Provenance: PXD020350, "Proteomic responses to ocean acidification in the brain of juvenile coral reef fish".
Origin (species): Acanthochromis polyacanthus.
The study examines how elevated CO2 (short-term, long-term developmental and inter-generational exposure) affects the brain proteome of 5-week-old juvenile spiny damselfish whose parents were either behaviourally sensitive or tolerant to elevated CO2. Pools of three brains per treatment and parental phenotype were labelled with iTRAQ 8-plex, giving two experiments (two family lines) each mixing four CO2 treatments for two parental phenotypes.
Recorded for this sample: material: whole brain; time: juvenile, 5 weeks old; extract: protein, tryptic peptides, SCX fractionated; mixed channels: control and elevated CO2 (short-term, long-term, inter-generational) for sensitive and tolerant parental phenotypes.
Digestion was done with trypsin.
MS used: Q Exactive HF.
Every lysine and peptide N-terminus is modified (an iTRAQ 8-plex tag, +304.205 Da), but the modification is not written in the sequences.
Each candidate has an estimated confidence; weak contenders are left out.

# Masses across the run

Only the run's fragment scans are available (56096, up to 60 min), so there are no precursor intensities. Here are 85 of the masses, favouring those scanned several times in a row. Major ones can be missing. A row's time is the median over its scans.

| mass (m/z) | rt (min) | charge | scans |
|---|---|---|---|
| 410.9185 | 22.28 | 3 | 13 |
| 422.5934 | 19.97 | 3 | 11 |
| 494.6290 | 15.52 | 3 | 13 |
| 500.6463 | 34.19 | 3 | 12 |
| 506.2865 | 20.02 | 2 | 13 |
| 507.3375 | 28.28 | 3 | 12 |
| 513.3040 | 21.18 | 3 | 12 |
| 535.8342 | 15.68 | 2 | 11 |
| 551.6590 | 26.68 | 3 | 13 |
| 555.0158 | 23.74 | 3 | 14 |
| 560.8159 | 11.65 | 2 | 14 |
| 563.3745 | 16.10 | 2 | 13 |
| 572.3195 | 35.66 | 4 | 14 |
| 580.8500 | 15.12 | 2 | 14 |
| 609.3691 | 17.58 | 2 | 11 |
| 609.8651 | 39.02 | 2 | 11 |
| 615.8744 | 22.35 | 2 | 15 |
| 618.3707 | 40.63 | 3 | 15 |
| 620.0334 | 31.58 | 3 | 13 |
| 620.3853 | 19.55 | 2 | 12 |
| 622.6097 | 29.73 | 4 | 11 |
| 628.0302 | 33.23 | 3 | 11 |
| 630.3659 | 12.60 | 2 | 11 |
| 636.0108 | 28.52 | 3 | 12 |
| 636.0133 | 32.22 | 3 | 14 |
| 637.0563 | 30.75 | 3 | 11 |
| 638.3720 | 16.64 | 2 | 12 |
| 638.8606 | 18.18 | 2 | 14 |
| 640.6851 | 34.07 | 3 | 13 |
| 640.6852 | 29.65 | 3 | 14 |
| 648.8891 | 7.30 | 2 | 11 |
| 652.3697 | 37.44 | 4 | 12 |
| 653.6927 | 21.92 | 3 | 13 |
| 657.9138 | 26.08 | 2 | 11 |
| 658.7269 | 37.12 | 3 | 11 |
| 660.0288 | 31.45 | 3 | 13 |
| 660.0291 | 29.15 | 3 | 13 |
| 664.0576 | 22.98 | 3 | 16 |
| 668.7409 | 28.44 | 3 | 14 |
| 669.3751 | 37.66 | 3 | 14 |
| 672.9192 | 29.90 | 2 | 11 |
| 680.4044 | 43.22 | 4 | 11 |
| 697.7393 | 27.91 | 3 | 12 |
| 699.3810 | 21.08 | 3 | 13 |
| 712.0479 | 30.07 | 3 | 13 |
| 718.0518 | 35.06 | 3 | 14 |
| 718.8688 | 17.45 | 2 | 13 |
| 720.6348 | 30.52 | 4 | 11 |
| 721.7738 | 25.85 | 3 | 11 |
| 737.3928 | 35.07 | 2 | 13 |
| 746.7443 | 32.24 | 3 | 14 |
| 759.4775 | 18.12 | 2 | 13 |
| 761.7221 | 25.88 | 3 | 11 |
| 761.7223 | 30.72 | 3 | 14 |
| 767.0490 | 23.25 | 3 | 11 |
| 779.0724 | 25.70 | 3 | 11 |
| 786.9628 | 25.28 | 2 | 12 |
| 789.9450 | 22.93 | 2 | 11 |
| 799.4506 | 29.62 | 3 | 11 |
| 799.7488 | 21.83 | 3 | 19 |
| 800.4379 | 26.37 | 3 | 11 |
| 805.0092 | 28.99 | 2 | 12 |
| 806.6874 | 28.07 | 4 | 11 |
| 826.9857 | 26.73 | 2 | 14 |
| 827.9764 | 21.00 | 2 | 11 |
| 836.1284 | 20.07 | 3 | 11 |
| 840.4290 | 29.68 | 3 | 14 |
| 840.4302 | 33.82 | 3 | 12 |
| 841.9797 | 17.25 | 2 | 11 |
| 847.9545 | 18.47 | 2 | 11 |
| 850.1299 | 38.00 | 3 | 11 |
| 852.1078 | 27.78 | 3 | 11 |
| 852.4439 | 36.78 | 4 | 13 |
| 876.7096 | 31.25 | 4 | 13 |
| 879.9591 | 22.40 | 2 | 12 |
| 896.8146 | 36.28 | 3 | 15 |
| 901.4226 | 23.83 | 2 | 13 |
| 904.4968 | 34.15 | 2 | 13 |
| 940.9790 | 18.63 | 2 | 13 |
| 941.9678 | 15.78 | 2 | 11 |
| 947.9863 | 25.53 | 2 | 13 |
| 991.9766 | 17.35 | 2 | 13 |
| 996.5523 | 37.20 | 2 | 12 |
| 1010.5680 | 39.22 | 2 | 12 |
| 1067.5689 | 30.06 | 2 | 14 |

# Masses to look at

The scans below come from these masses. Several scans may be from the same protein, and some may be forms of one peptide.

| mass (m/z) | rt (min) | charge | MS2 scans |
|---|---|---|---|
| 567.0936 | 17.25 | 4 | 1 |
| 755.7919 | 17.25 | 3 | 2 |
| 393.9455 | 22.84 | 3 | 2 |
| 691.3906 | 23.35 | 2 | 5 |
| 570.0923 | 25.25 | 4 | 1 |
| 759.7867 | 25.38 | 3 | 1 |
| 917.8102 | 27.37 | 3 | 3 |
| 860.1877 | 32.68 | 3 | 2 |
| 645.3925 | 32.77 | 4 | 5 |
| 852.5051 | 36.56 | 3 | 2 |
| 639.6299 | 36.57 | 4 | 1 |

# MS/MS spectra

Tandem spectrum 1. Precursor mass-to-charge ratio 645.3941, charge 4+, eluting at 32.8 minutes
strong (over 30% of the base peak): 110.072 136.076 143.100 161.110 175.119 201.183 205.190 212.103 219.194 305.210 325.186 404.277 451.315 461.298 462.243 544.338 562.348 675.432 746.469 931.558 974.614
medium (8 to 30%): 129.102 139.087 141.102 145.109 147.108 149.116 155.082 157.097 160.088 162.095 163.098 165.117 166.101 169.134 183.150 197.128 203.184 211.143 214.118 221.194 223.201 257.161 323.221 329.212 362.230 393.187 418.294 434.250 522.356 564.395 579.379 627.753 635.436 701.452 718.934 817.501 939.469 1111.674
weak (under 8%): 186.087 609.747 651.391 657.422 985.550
Possible sequences:
  GVTIAAGGVLPNIHPELLAK: confident, 99%
Source protein: MacroH2A.1 histone (A0A3Q1FLJ8)
Matched peaks:
H immonium: 110.072
int. AGG: 186.087
int. GGV: 214.118
intact tag: 305.210
int. LPN: 325.186
b1: 362.230
y1: 451.315
b2: 461.298
int. PNIH: 462.243
y2: 522.356
b3-H2O: 544.338
b3: 562.348
y3: 635.436
b4-H2O: 657.422
b4: 675.432
b5: 746.469
b6: 817.501
b8: 931.558
y6: 974.614
y7: 1111.674

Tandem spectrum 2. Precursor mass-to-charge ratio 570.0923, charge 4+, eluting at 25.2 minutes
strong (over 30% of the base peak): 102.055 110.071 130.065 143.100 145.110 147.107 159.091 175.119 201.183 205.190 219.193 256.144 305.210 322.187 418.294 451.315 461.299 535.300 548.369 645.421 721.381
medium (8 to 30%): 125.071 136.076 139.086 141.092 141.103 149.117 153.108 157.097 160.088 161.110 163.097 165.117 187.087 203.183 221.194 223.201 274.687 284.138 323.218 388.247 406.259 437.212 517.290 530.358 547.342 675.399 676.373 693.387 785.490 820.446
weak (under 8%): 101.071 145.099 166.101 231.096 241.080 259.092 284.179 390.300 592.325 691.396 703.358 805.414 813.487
Possible sequences:
  TEWVPKPWPPK: confident, 99%
Source protein: Uncharacterized protein (A0A3Q1HQC3)
Matched peaks:
E immonium: 102.055
W immonium: 159.091
y2++: 274.687
intact tag: 305.210
y3++: 323.218
b1: 406.259
y1: 451.315
b2-H2O: 517.290
y2-H2O: 530.358
b2: 535.300
y2: 548.369
y3: 645.421
b6++: 675.399
a3: 693.387
b3: 721.381
y4-H2O: 813.487
b4: 820.446

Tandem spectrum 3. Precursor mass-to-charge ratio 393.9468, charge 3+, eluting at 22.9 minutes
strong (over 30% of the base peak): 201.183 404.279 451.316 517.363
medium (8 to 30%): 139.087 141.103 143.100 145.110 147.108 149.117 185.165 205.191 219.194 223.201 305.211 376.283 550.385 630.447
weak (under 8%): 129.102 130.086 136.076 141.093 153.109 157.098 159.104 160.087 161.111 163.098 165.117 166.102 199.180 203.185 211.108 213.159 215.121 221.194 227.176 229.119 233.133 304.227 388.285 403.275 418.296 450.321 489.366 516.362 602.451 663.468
Possible sequences: no reliable match

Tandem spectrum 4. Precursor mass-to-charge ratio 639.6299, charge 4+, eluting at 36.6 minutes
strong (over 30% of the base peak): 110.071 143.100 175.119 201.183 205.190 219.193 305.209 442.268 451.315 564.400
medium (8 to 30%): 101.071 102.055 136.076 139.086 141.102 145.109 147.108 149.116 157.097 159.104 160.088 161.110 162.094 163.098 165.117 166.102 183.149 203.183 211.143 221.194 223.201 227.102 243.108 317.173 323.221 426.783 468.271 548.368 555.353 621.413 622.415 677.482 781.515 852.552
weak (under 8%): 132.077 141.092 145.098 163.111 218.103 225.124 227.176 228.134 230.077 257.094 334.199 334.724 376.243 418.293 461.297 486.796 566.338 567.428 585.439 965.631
Possible sequences:
  HILLAIANDEELNQLLK: confident, 99%
Source protein: MacroH2A.1 histone (A0A3Q1FLJ8)
Matched peaks:
Q immonium: 101.071
E immonium: 102.055
H immonium: 110.071
intact tag: 305.209
b3++: 334.724
b5++: 426.783
b1: 442.268
y1: 451.315
b2: 555.353
y2: 564.400
y3: 677.482
b4: 781.515
b5: 852.552
b6: 965.631

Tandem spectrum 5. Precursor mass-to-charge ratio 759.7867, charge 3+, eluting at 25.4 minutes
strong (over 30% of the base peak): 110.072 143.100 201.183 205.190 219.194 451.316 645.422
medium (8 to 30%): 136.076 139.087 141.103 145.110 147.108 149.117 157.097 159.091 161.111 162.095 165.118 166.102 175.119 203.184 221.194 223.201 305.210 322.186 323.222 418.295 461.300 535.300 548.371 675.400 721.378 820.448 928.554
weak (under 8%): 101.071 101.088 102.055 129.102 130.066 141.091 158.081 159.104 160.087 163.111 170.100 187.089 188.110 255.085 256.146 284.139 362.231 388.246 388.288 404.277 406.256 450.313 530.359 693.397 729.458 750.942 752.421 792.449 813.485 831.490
Same neutral mass as scan 2, at another charge and at about the same time. The peaks in common include that scan's b1, b2, b3, b4, b6++, y1, y2 and y3.
Possible sequences:
  TEWVPKPWPPK: confident, 99%
Source protein: Uncharacterized protein (A0A3Q1HQC3)
Matched peaks:
E immonium: 102.055
W immonium: 159.091
intact tag: 305.210
b1: 406.256
y1: 451.316
y2-H2O: 530.359
b2: 535.300
y2: 548.371
y3: 645.422
b6++: 675.400
a3: 693.397
b3: 721.378
y7++: 729.458
a4: 792.449
y4-H2O: 813.485
b4: 820.448
y4: 831.490
y5: 928.554

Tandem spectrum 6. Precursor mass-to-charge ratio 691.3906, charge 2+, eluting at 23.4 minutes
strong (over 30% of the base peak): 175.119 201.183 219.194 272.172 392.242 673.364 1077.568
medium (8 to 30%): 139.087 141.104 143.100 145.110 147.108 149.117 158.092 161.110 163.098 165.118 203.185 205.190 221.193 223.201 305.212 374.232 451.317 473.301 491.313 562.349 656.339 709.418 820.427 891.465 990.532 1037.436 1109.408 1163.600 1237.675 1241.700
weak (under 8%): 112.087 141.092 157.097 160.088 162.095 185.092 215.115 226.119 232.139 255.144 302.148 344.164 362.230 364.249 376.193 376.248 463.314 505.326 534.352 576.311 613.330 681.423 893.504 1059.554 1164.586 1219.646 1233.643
Possible sequences:
  SVAFPSIGSGR: confident, 99%
Source protein: MacroH2A.1 histone (A0A3Q1FLJ8)
Matched peaks:
R-NH3 immonium: 112.087
y1-NH3: 158.092
y1: 175.119
y2-NH3: 215.115
y2: 232.139
y3-NH3: 302.148
intact tag: 305.212
a1: 364.249
y4: 376.193
b1: 392.242
a2: 463.314
b2-H2O: 473.301
b2: 491.313
a3: 534.352
b3: 562.349
y6: 576.311
y7-NH3: 656.339
y7: 673.364
a4: 681.423
b4: 709.418
y8: 820.427
y9: 891.465
b6: 893.504
y10: 990.532

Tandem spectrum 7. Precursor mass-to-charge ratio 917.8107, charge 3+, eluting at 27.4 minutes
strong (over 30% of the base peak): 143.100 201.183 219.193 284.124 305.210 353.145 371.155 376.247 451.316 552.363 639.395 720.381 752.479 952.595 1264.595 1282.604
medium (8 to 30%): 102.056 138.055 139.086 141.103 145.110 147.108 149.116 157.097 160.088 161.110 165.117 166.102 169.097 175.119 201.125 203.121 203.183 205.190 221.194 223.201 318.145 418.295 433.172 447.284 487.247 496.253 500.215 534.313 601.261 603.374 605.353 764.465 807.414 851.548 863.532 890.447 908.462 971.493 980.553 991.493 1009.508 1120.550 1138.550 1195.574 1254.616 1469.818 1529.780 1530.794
Possible sequences:
  AASADSTTEGSPADSFTVLSTK: confident, 99%
Source protein: MacroH2A.1 histone (A0A3Q1FLJ8)
Matched peaks:
E immonium: 102.056
int. PA-CO: 141.103
int. PA: 169.097
int. TV: 201.125
int. PAD: 284.124
intact tag: 305.210
int. EGSP: 371.155
b1: 376.247
b2: 447.284
y1: 451.316
b3: 534.313
y2: 552.363
b4: 605.353
y3: 639.395
b5: 720.381
y4: 752.479
b6: 807.414
y5: 851.548
b7-H2O: 890.447
b7: 908.462
y6: 952.595
b8-H2O: 991.493
b8: 1009.508
b9-H2O: 1120.550
b9: 1138.550
b10: 1195.574
b11-H2O: 1264.595
b11: 1282.604
y11: 1469.818

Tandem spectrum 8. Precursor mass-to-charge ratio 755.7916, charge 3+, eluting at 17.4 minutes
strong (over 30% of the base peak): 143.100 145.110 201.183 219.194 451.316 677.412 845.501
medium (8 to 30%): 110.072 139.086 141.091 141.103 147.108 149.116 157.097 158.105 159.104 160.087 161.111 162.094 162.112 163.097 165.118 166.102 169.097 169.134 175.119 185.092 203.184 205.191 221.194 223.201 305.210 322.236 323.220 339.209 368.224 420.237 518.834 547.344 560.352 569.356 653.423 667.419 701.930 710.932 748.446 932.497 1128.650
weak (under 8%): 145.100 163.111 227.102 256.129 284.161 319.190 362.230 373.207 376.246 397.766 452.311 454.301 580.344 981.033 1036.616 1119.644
Possible sequences:
  GKLETPVSPAPEK: confident, 99%
Source protein: MacroH2A.1 histone (A0A3Q1FLJ8)
Matched peaks:
int. SPA: 256.129
int. PVS: 284.161
intact tag: 305.210
y3++: 339.209
b1: 362.230
b2++: 397.766
y1: 451.316
b4++: 518.834
b5-H2O++: 560.352
b5++: 569.356
b7++: 667.419
y3: 677.412
b8-H2O++: 701.930
b8++: 710.932
y4: 748.446
y5: 845.501
y8: 1128.650

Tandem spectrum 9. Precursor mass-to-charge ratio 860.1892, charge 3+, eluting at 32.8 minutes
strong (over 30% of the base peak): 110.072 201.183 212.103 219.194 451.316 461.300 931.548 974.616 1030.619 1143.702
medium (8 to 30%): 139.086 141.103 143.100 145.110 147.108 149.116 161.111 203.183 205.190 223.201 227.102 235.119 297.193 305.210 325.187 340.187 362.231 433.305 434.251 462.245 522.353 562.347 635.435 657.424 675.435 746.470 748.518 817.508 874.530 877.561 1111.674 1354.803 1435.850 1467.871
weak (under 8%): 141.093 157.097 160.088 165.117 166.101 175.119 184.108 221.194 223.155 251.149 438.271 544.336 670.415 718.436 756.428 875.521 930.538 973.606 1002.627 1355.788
The same neutral mass as scan 1, in a different charge state and at about the same time. The peaks in common include scan 1's b5, b6, b8, y1, y2, y3, y6 and y7.
Possible sequences:
  GVTIAAGGVLPNIHPELLAK: confident, 99%
Source protein: MacroH2A.1 histone (A0A3Q1FLJ8)
Matched peaks:
H immonium: 110.072
int. GV: 157.097
int. PN-CO: 184.108
int. PN: 212.103
int. IH-CO: 223.155
int. PE: 227.102
int. HP: 235.119
int. IH: 251.149
intact tag: 305.210
int. LPN: 325.187
int. PEL: 340.187
b1: 362.231
a2: 433.305
int. LPNI: 438.271
y1: 451.316
b2: 461.300
int. PNIH: 462.245
y2: 522.353
b3-H2O: 544.336
b3: 562.347
y3: 635.435
b4-H2O: 657.424
b4: 675.435
y10++: 718.436
b5: 746.470
y4: 748.518
b6: 817.508
b7: 874.530
y5: 877.561
b8: 931.548
y6: 974.616
a9: 1002.627
b9: 1030.619
y7: 1111.674
b10: 1143.702
b12: 1354.803
y10: 1435.850
b13: 1467.871

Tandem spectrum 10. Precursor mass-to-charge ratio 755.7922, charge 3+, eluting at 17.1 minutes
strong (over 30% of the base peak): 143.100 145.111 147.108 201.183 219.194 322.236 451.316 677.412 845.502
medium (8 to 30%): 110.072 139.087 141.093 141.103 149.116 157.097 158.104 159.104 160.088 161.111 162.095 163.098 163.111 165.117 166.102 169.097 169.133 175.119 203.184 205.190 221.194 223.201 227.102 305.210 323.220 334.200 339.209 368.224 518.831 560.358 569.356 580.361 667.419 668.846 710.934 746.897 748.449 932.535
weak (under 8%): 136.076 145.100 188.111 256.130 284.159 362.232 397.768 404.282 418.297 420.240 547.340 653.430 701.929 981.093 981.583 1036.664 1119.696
Same precursor as scan 8 and at about the same time. Recurring here: that scan's b5++, b7++, b8++, y1, y3, y3++, y4 and y5.
Possible sequences:
  GKLETPVSPAPEK: confident, 99%
Source protein: MacroH2A.1 histone (A0A3Q1FLJ8)
Matched peaks:
int. SPA: 256.130
int. PVS: 284.159
intact tag: 305.210
y3++: 339.209
b1: 362.232
b2++: 397.768
y1: 451.316
b4++: 518.831
b5-H2O++: 560.358
b5++: 569.356
y2: 580.361
b7++: 667.419
y3: 677.412
b8-H2O++: 701.929
b8++: 710.934
y4: 748.449
y5: 845.502
y6: 932.535
b4: 1036.664
b5-H2O: 1119.696

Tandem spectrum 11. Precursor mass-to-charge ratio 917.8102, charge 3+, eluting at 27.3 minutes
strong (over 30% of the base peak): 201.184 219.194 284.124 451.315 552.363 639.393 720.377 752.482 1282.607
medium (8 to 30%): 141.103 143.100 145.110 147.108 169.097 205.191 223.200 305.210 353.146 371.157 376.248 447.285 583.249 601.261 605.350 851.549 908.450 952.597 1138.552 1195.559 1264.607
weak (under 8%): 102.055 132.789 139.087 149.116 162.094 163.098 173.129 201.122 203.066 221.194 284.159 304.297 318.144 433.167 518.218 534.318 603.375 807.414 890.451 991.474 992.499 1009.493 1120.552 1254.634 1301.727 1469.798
The same precursor as scan 7 and at about the same time. The peaks in common include scan 7's b11, y1, y2, y3, y4, y5, y6 and y11.
Possible sequences:
  AASADSTTEGSPADSFTVLSTK: confident, 99%
Source protein: MacroH2A.1 histone (A0A3Q1FLJ8)
Matched peaks:
E immonium: 102.055
int. PA-CO: 141.103
int. PA: 169.097
int. TV-CO: 173.129
int. TV: 201.122
int. DS: 203.066
int. PAD: 284.124
intact tag: 305.210
int. EGSP: 371.157
b1: 376.248
b2: 447.285
y1: 451.315
int. PADSF: 518.218
b3: 534.318
y2: 552.363
b4: 605.350
y3: 639.393
b5: 720.377
y4: 752.482
b6: 807.414
y5: 851.549
b7-H2O: 890.451
b7: 908.450
y6: 952.597
b8: 1009.493
b9-H2O: 1120.552
b9: 1138.552
b10: 1195.559
b11-H2O: 1264.607
b11: 1282.607
y9: 1301.727
y11: 1469.798

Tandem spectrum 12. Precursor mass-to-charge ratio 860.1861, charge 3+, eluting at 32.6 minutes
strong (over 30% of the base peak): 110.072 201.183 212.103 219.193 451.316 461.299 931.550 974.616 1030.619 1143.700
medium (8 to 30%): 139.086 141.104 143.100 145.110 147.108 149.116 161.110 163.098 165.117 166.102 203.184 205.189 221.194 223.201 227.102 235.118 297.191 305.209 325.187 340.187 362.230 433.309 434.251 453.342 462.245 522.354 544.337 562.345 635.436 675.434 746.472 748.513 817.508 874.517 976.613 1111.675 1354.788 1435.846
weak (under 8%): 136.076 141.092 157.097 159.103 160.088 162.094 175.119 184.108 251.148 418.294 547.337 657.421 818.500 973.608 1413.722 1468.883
The same precursor as scan 9 and at about the same time. Shared peaks include that scan's b12, y1, y2, y3, y4, y6, y7 and y10.
Possible sequences:
  GVTIAAGGVLPNIHPELLAK: confident, 99%
Source protein: MacroH2A.1 histone (A0A3Q1FLJ8)
Matched peaks:
H immonium: 110.072
int. GV: 157.097
int. PN-CO: 184.108
int. PN: 212.103
int. PE: 227.102
int. HP: 235.118
int. IH: 251.148
intact tag: 305.209
int. LPN: 325.187
int. PEL: 340.187
b1: 362.230
a2: 433.309
y1: 451.316
b2: 461.299
int. PNIH: 462.245
y2: 522.354
b3-H2O: 544.337
y7-H2O++: 547.337
b3: 562.345
y3: 635.436
b4-H2O: 657.421
b4: 675.434
b5: 746.472
y4: 748.513
b6: 817.508
b7: 874.517
b8: 931.550
y6: 974.616
b9: 1030.619
y7: 1111.675
b10: 1143.700
b12: 1354.788
y10: 1435.846

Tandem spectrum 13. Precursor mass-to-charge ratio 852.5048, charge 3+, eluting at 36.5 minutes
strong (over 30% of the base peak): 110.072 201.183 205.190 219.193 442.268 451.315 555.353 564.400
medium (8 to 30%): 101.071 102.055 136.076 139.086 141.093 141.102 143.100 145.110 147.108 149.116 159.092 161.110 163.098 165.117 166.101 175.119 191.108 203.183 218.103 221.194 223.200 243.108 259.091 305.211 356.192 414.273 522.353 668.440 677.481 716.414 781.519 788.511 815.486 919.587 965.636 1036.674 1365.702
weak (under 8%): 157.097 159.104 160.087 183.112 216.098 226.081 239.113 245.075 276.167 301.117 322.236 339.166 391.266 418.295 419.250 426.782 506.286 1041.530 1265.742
The same neutral mass as scan 4, at another charge and at about the same time. Shared peaks include scan 4's b1, b2, b4, b5++, b6, y1, y2 and y3.
Possible sequences:
  HILLAIANDEELNQLLK: confident, 99%
Source protein: MacroH2A.1 histone (A0A3Q1FLJ8)
Matched peaks:
Q immonium: 101.071
E immonium: 102.055
H immonium: 110.072
intact tag: 305.211
int. LNQ: 356.192
b4++: 391.266
a1: 414.273
b5++: 426.782
b1: 442.268
y1: 451.315
b2: 555.353
y2: 564.400
b3: 668.440
y3: 677.481
b4: 781.519
y4-NH3: 788.511
y5: 919.587
b6: 965.636
b7: 1036.674
b9: 1265.742

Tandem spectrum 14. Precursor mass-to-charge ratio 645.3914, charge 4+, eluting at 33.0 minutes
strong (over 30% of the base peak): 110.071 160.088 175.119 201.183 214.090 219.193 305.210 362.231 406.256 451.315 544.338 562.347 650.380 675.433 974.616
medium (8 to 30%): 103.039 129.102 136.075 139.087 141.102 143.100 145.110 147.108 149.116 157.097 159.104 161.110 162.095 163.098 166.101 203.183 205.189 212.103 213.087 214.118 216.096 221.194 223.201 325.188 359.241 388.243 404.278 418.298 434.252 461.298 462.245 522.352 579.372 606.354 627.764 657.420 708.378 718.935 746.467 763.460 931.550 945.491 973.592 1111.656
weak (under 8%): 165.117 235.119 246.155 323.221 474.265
The same neutral mass as scan 12, in a different charge state and at about the same time. Shared peaks include scan 12's b3, b4, b5, b8, y1, y2, y6 and y7.
Possible sequences:
  GVTIAAGGVLPNIHPELLAK: confident, 99%
Source protein: MacroH2A.1 histone (A0A3Q1FLJ8)
Matched peaks:
H immonium: 110.071
int. GGV: 214.118
intact tag: 305.210
int. LPN: 325.188
b1: 362.231
y1: 451.315
b2: 461.298
int. PNIH: 462.245
y2: 522.352
b3-H2O: 544.338
b3: 562.347
b4-H2O: 657.420
b4: 675.433
b5: 746.467
b8: 931.550
y6: 974.616
y7: 1111.656

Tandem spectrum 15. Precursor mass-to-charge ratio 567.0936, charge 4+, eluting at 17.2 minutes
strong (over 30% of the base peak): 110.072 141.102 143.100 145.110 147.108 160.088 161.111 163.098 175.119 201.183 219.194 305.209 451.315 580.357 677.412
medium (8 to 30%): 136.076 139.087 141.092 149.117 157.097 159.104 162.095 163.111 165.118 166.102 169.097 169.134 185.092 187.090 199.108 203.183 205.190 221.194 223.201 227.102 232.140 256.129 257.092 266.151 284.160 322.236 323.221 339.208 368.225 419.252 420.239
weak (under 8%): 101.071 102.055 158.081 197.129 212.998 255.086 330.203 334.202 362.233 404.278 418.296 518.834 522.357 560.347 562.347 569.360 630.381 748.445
The same neutral mass as scan 8, at another charge and at about the same time. Recurring here: that scan's b1, b4++, b5++, y1, y3, y3++ and y4.
Possible sequences:
  GKLETPVSPAPEK: confident, 99%
Source protein: MacroH2A.1 histone (A0A3Q1FLJ8)
Matched peaks:
E immonium: 102.055
intact tag: 305.209
y3-H2O++: 330.203
y3++: 339.208
b1: 362.233
y1: 451.315
b4++: 518.834
b5-H2O++: 560.347
y2-H2O: 562.347
b5++: 569.360
y2: 580.357
y3: 677.412
y4: 748.445

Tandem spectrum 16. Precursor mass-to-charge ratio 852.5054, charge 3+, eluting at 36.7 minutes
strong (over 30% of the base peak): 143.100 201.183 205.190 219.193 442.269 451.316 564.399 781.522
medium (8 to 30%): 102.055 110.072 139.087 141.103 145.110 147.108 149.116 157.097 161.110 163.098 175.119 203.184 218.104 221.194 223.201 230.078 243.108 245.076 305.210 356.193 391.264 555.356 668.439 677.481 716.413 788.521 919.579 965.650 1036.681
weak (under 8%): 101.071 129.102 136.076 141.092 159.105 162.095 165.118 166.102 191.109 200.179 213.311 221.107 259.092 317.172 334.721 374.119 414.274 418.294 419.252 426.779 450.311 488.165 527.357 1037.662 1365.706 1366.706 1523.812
The same precursor as scan 13 and at about the same time. Recurring here: scan 13's b4++, b5++, b6, b7, y1, y2, y3 and y5.
Possible sequences:
  HILLAIANDEELNQLLK: confident, 99%
Source protein: MacroH2A.1 histone (A0A3Q1FLJ8)
Matched peaks:
Q immonium: 101.071
E immonium: 102.055
H immonium: 110.072
int. ND: 230.078
int. NQ: 243.108
int. DE: 245.076
int. EE: 259.092
intact tag: 305.210
b3++: 334.721
int. LNQ: 356.193
int. DEE: 374.119
b4++: 391.264
a1: 414.274
b5++: 426.779
b1: 442.269
y1: 451.316
a2: 527.357
b2: 555.356
y2: 564.399
b3: 668.439
y3: 677.481
b4: 781.522
y4-NH3: 788.521
y5: 919.579
b6: 965.650
b7: 1036.681
b11: 1523.812

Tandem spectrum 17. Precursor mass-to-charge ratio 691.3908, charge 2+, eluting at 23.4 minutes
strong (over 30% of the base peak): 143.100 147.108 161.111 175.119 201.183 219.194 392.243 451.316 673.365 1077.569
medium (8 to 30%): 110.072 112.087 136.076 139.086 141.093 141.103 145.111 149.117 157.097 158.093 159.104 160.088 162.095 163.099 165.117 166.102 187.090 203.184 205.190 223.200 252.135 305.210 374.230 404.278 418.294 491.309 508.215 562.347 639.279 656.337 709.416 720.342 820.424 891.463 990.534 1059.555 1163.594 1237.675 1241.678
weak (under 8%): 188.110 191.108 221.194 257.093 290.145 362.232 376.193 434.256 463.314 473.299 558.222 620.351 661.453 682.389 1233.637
The same precursor as scan 6 and at about the same time. The peaks in common include that scan's b3, b4, y1, y4, y7, y8, y9 and y10.
Possible sequences:
  SVAFPSIGSGR: confident, 99%
Source protein: MacroH2A.1 histone (A0A3Q1FLJ8)
Matched peaks:
R-NH3 immonium: 112.087
y1-NH3: 158.093
y1: 175.119
intact tag: 305.210
y4: 376.193
b1: 392.243
a2: 463.314
b2-H2O: 473.299
b2: 491.309
b3: 562.347
y7-NH3: 656.337
y7: 673.365
precursor-H2O++: 682.389
b4: 709.416
y8: 820.424
y9: 891.463
y10: 990.534

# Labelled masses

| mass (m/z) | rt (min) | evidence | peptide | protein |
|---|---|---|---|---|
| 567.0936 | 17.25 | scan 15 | GKLETPVSPAPEK | MacroH2A.1 histone (A0A3Q1FLJ8) |
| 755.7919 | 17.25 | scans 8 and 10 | GKLETPVSPAPEK | MacroH2A.1 histone (A0A3Q1FLJ8) |
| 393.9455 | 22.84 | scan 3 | not assigned | - |
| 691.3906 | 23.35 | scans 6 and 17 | SVAFPSIGSGR | MacroH2A.1 histone (A0A3Q1FLJ8) |
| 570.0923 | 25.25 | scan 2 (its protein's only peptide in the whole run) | TEWVPKPWPPK | Uncharacterized protein (A0A3Q1HQC3) (rests on one peptide) |
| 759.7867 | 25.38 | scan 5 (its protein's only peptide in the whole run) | TEWVPKPWPPK | Uncharacterized protein (A0A3Q1HQC3) (rests on one peptide) |
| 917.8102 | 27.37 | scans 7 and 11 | AASADSTTEGSPADSFTVLSTK | MacroH2A.1 histone (A0A3Q1FLJ8) |
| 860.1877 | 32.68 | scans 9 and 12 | GVTIAAGGVLPNIHPELLAK | MacroH2A.1 histone (A0A3Q1FLJ8) |
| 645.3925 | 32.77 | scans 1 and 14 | GVTIAAGGVLPNIHPELLAK | MacroH2A.1 histone (A0A3Q1FLJ8) |
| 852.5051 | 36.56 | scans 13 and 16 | HILLAIANDEELNQLLK | MacroH2A.1 histone (A0A3Q1FLJ8) |
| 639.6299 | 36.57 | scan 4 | HILLAIANDEELNQLLK | MacroH2A.1 histone (A0A3Q1FLJ8) |

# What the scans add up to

- Scans 1, 4, 6, 7, 8, 9, 10, 11, 12, 13, 14, 15, 16 and 17: 5 peptides of MacroH2A.1 histone (A0A3Q1FLJ8). These scans cover residues 80-116, 122-134, 165-186 and 305-315 of its 369 residues.